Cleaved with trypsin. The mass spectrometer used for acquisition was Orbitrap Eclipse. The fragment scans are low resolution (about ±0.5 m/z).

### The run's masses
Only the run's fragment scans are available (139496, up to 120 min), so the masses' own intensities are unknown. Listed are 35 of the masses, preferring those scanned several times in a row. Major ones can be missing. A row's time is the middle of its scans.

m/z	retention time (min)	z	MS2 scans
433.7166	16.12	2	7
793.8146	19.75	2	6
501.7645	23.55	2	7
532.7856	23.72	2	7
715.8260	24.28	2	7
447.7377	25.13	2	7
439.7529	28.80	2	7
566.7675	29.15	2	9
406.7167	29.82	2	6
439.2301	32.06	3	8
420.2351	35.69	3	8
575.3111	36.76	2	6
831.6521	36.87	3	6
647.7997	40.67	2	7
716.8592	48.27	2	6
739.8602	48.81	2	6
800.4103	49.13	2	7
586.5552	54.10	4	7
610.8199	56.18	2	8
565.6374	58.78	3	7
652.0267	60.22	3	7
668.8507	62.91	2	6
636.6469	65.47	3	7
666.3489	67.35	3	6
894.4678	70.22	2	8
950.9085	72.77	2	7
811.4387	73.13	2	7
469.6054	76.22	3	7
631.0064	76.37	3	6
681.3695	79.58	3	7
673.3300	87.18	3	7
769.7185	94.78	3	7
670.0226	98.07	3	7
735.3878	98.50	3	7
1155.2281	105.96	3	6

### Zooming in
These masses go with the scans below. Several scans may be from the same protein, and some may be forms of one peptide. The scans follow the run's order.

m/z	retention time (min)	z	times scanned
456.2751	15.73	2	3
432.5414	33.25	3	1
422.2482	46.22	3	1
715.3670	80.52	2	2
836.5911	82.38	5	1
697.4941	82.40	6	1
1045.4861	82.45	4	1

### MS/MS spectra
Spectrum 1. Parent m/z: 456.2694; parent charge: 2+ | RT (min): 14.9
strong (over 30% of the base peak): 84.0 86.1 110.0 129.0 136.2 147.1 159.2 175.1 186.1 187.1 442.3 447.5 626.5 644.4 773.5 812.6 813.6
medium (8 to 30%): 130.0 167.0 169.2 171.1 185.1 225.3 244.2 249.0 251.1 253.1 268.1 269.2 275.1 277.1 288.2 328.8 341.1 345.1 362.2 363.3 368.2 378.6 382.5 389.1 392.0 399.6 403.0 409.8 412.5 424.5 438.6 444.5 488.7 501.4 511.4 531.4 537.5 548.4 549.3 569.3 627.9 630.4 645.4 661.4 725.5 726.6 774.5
Top candidate: SVLTVHQK
Estimated confidence: 0.70
Other contenders: n/a
Ion assignments:
- 86.1: immonium L/I
- 110.0: immonium H
- 129.0: y1-H2O
- 147.1: y1
- 159.2: a2
- 169.2: b2-H2O
- 187.1: b2
- 275.1: y2
- 447.5: precursor-H2O^2
- 511.4: y4
- 725.5: y6

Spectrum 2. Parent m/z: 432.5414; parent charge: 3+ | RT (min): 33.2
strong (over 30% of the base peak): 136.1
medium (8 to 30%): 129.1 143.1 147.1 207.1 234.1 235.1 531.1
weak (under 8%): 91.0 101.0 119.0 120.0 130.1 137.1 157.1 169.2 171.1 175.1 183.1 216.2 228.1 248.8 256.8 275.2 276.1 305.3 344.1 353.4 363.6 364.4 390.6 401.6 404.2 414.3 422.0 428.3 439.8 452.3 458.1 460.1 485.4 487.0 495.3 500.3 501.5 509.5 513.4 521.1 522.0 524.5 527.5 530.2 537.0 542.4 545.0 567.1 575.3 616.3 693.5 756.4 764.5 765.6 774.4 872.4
Top candidate: NLHEDFVFM[Oxidation]K
Estimated confidence: 0.90
Other contenders: n/a
Ion assignments:
- 129.1: y1-H2O
- 147.1: y1
- 228.1: b2
- 756.4: b6

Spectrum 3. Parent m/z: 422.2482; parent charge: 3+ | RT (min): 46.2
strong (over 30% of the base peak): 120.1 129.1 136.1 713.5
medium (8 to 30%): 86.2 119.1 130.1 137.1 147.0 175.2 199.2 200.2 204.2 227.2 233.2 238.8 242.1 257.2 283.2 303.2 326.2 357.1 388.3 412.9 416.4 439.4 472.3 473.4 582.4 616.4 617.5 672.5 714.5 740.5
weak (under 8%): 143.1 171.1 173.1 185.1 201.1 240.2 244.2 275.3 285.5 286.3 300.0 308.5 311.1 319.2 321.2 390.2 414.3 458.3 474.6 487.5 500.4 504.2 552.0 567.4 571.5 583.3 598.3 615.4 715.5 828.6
Top candidate: YFLKPEVLQK
Estimated confidence: 0.95
Other contenders: n/a
Ion assignments:
- 86.2: immonium L/I
- 120.1: immonium F
- 129.1: y1-H2O
- 136.1: immonium Y
- 147.0: y1
- 244.2: y4^2
- 257.2: y2-H2O
- 275.3: y2
- 283.2: a2
- 311.1: b2
- 357.1: y6^2
- 388.3: y3
- 416.4: precursor-H2O^3
- 439.4: b7^2
- 616.4: y5
- 713.5: y6
- 714.5: y6 iso1

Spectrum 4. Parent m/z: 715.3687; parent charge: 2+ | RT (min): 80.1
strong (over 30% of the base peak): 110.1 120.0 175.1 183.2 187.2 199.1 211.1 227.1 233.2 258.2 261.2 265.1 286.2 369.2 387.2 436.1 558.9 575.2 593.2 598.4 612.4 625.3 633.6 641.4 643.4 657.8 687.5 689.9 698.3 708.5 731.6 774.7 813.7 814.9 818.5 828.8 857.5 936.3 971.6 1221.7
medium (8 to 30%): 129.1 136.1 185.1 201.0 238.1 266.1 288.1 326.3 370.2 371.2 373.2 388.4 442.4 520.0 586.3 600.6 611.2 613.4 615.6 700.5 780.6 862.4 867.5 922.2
Top candidate: DAM[Oxidation]PKMQIGAPVR
Estimated confidence: 0.60
Other contenders: DAMPKM[Oxidation]QIGAPVR - 0.40
Ion assignments (first sequence):
- 175.1: y1
- 187.2: b2
- 371.2: y3
- 442.4: y4
- 612.4: y6
- 657.8: y12^2
- 818.5: b7

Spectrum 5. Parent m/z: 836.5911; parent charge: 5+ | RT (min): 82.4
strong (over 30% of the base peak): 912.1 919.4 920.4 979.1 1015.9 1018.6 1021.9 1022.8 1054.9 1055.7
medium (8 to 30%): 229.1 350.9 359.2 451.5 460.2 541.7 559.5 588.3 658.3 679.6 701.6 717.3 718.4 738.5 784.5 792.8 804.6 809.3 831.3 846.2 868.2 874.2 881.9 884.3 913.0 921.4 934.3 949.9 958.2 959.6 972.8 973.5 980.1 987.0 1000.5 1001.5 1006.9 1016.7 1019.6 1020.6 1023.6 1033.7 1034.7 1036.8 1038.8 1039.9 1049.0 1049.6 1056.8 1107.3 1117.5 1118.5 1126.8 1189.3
Top candidate: RDDSNESDVVESLDEIYHTGTFAQIHEM[Oxidation]QDLGDKLR
Estimated confidence: 0.90
Other contenders: n/a
Ion assignments:
- 359.2: a3 or b6^2
- 460.2: b8^2
- 559.5: b10^2
- 588.3: b5 or y5
- 679.6: y11^2
- 701.6: y6
- 717.3: b6
- 718.4: b6 iso1
- 846.2: b15^2
- 912.1: y23^3
- 919.4: b8
- 920.4: b8 iso1
- 959.6: y16^2
- 1000.5: b9-H2O
- 1018.6: b9
- 1019.6: b9 iso1
- 1021.9: y26^3
- 1038.8: y18^2
- 1054.9: y27^3
- 1107.3: y19^2
- 1117.5: b10

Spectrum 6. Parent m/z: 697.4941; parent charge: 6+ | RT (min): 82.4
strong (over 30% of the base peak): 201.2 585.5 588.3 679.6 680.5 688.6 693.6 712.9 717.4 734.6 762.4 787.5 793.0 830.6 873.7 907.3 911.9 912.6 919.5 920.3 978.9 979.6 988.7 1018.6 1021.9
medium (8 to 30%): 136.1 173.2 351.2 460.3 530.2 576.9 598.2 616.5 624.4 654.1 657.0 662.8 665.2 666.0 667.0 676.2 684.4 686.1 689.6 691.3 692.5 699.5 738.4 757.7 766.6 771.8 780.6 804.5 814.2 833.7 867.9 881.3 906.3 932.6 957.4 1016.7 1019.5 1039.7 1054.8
Top candidate: RDDSNESDVVESLDEIYHTGTFAQIHEM[Oxidation]QDLGDKLR via the M+1 peak
Estimated confidence: 0.90
Other contenders: n/a
Ion assignments:
- 136.1: immonium Y
- 460.3: b8^2
- 588.3: y5 or b5
- 679.6: y11^2
- 717.4: b6
- 793.0: y20^3
- 804.5: b7
- 830.6: y21^3
- 873.7: y22^3
- 911.9: y23^3
- 919.5: b8
- 920.3: b8 iso1
- 978.9: y25^3
- 1018.6: b9
- 1019.5: b9 iso1
- 1021.9: y26^3
- 1054.8: y27^3

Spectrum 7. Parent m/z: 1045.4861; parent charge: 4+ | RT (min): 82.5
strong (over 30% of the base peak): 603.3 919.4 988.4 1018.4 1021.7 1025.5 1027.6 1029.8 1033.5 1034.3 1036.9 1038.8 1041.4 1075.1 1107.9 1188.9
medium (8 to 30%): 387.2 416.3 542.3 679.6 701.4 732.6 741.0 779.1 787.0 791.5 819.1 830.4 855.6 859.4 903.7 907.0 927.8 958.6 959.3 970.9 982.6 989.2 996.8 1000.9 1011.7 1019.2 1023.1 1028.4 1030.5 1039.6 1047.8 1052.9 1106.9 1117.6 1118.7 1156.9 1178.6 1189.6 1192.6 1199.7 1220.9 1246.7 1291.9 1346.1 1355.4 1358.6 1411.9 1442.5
The same neutral mass as scan 5, in a different charge state and at about the same time. Recurring here: that scan's b8, b9, b10, y6, y11^2, y18^2, y19^2 and y26^3.
Top candidate: RDDSNESDVVESLDEIYHTGTFAQIHEM[Oxidation]QDLGDKLR
Estimated confidence: 0.90
Other contenders: n/a
Ion assignments:
- 387.2: b3
- 416.3: y3
- 679.6: y11^2
- 701.4: y6
- 919.4: b8
- 1018.4: b9
- 1019.2: b9 iso1
- 1021.7: y26^3
- 1038.8: y18^2
- 1052.9: b18^2
- 1106.9: y19^2
- 1117.6: b10
- 1118.7: b10 iso1
- 1188.9: y20^2
- 1246.7: b22-H2O^2 or b11
- 1346.1: b24-H2O^2
- 1355.4: b24^2
- 1411.9: b25^2

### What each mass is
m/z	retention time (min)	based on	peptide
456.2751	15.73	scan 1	SVLTVHQK (uncertain)
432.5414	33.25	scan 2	NLHEDFVFM[Oxidation]K
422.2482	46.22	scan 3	YFLKPEVLQK
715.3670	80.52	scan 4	DAM[Oxidation]PKMQIGAPVR (site uncertain)
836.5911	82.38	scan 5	RDDSNESDVVESLDEIYHTGTFAQIHEM[Oxidation]QDLGDKLR
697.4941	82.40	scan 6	RDDSNESDVVESLDEIYHTGTFAQIHEM[Oxidation]QDLGDKLR via the M+1 peak
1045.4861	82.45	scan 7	RDDSNESDVVESLDEIYHTGTFAQIHEM[Oxidation]QDLGDKLR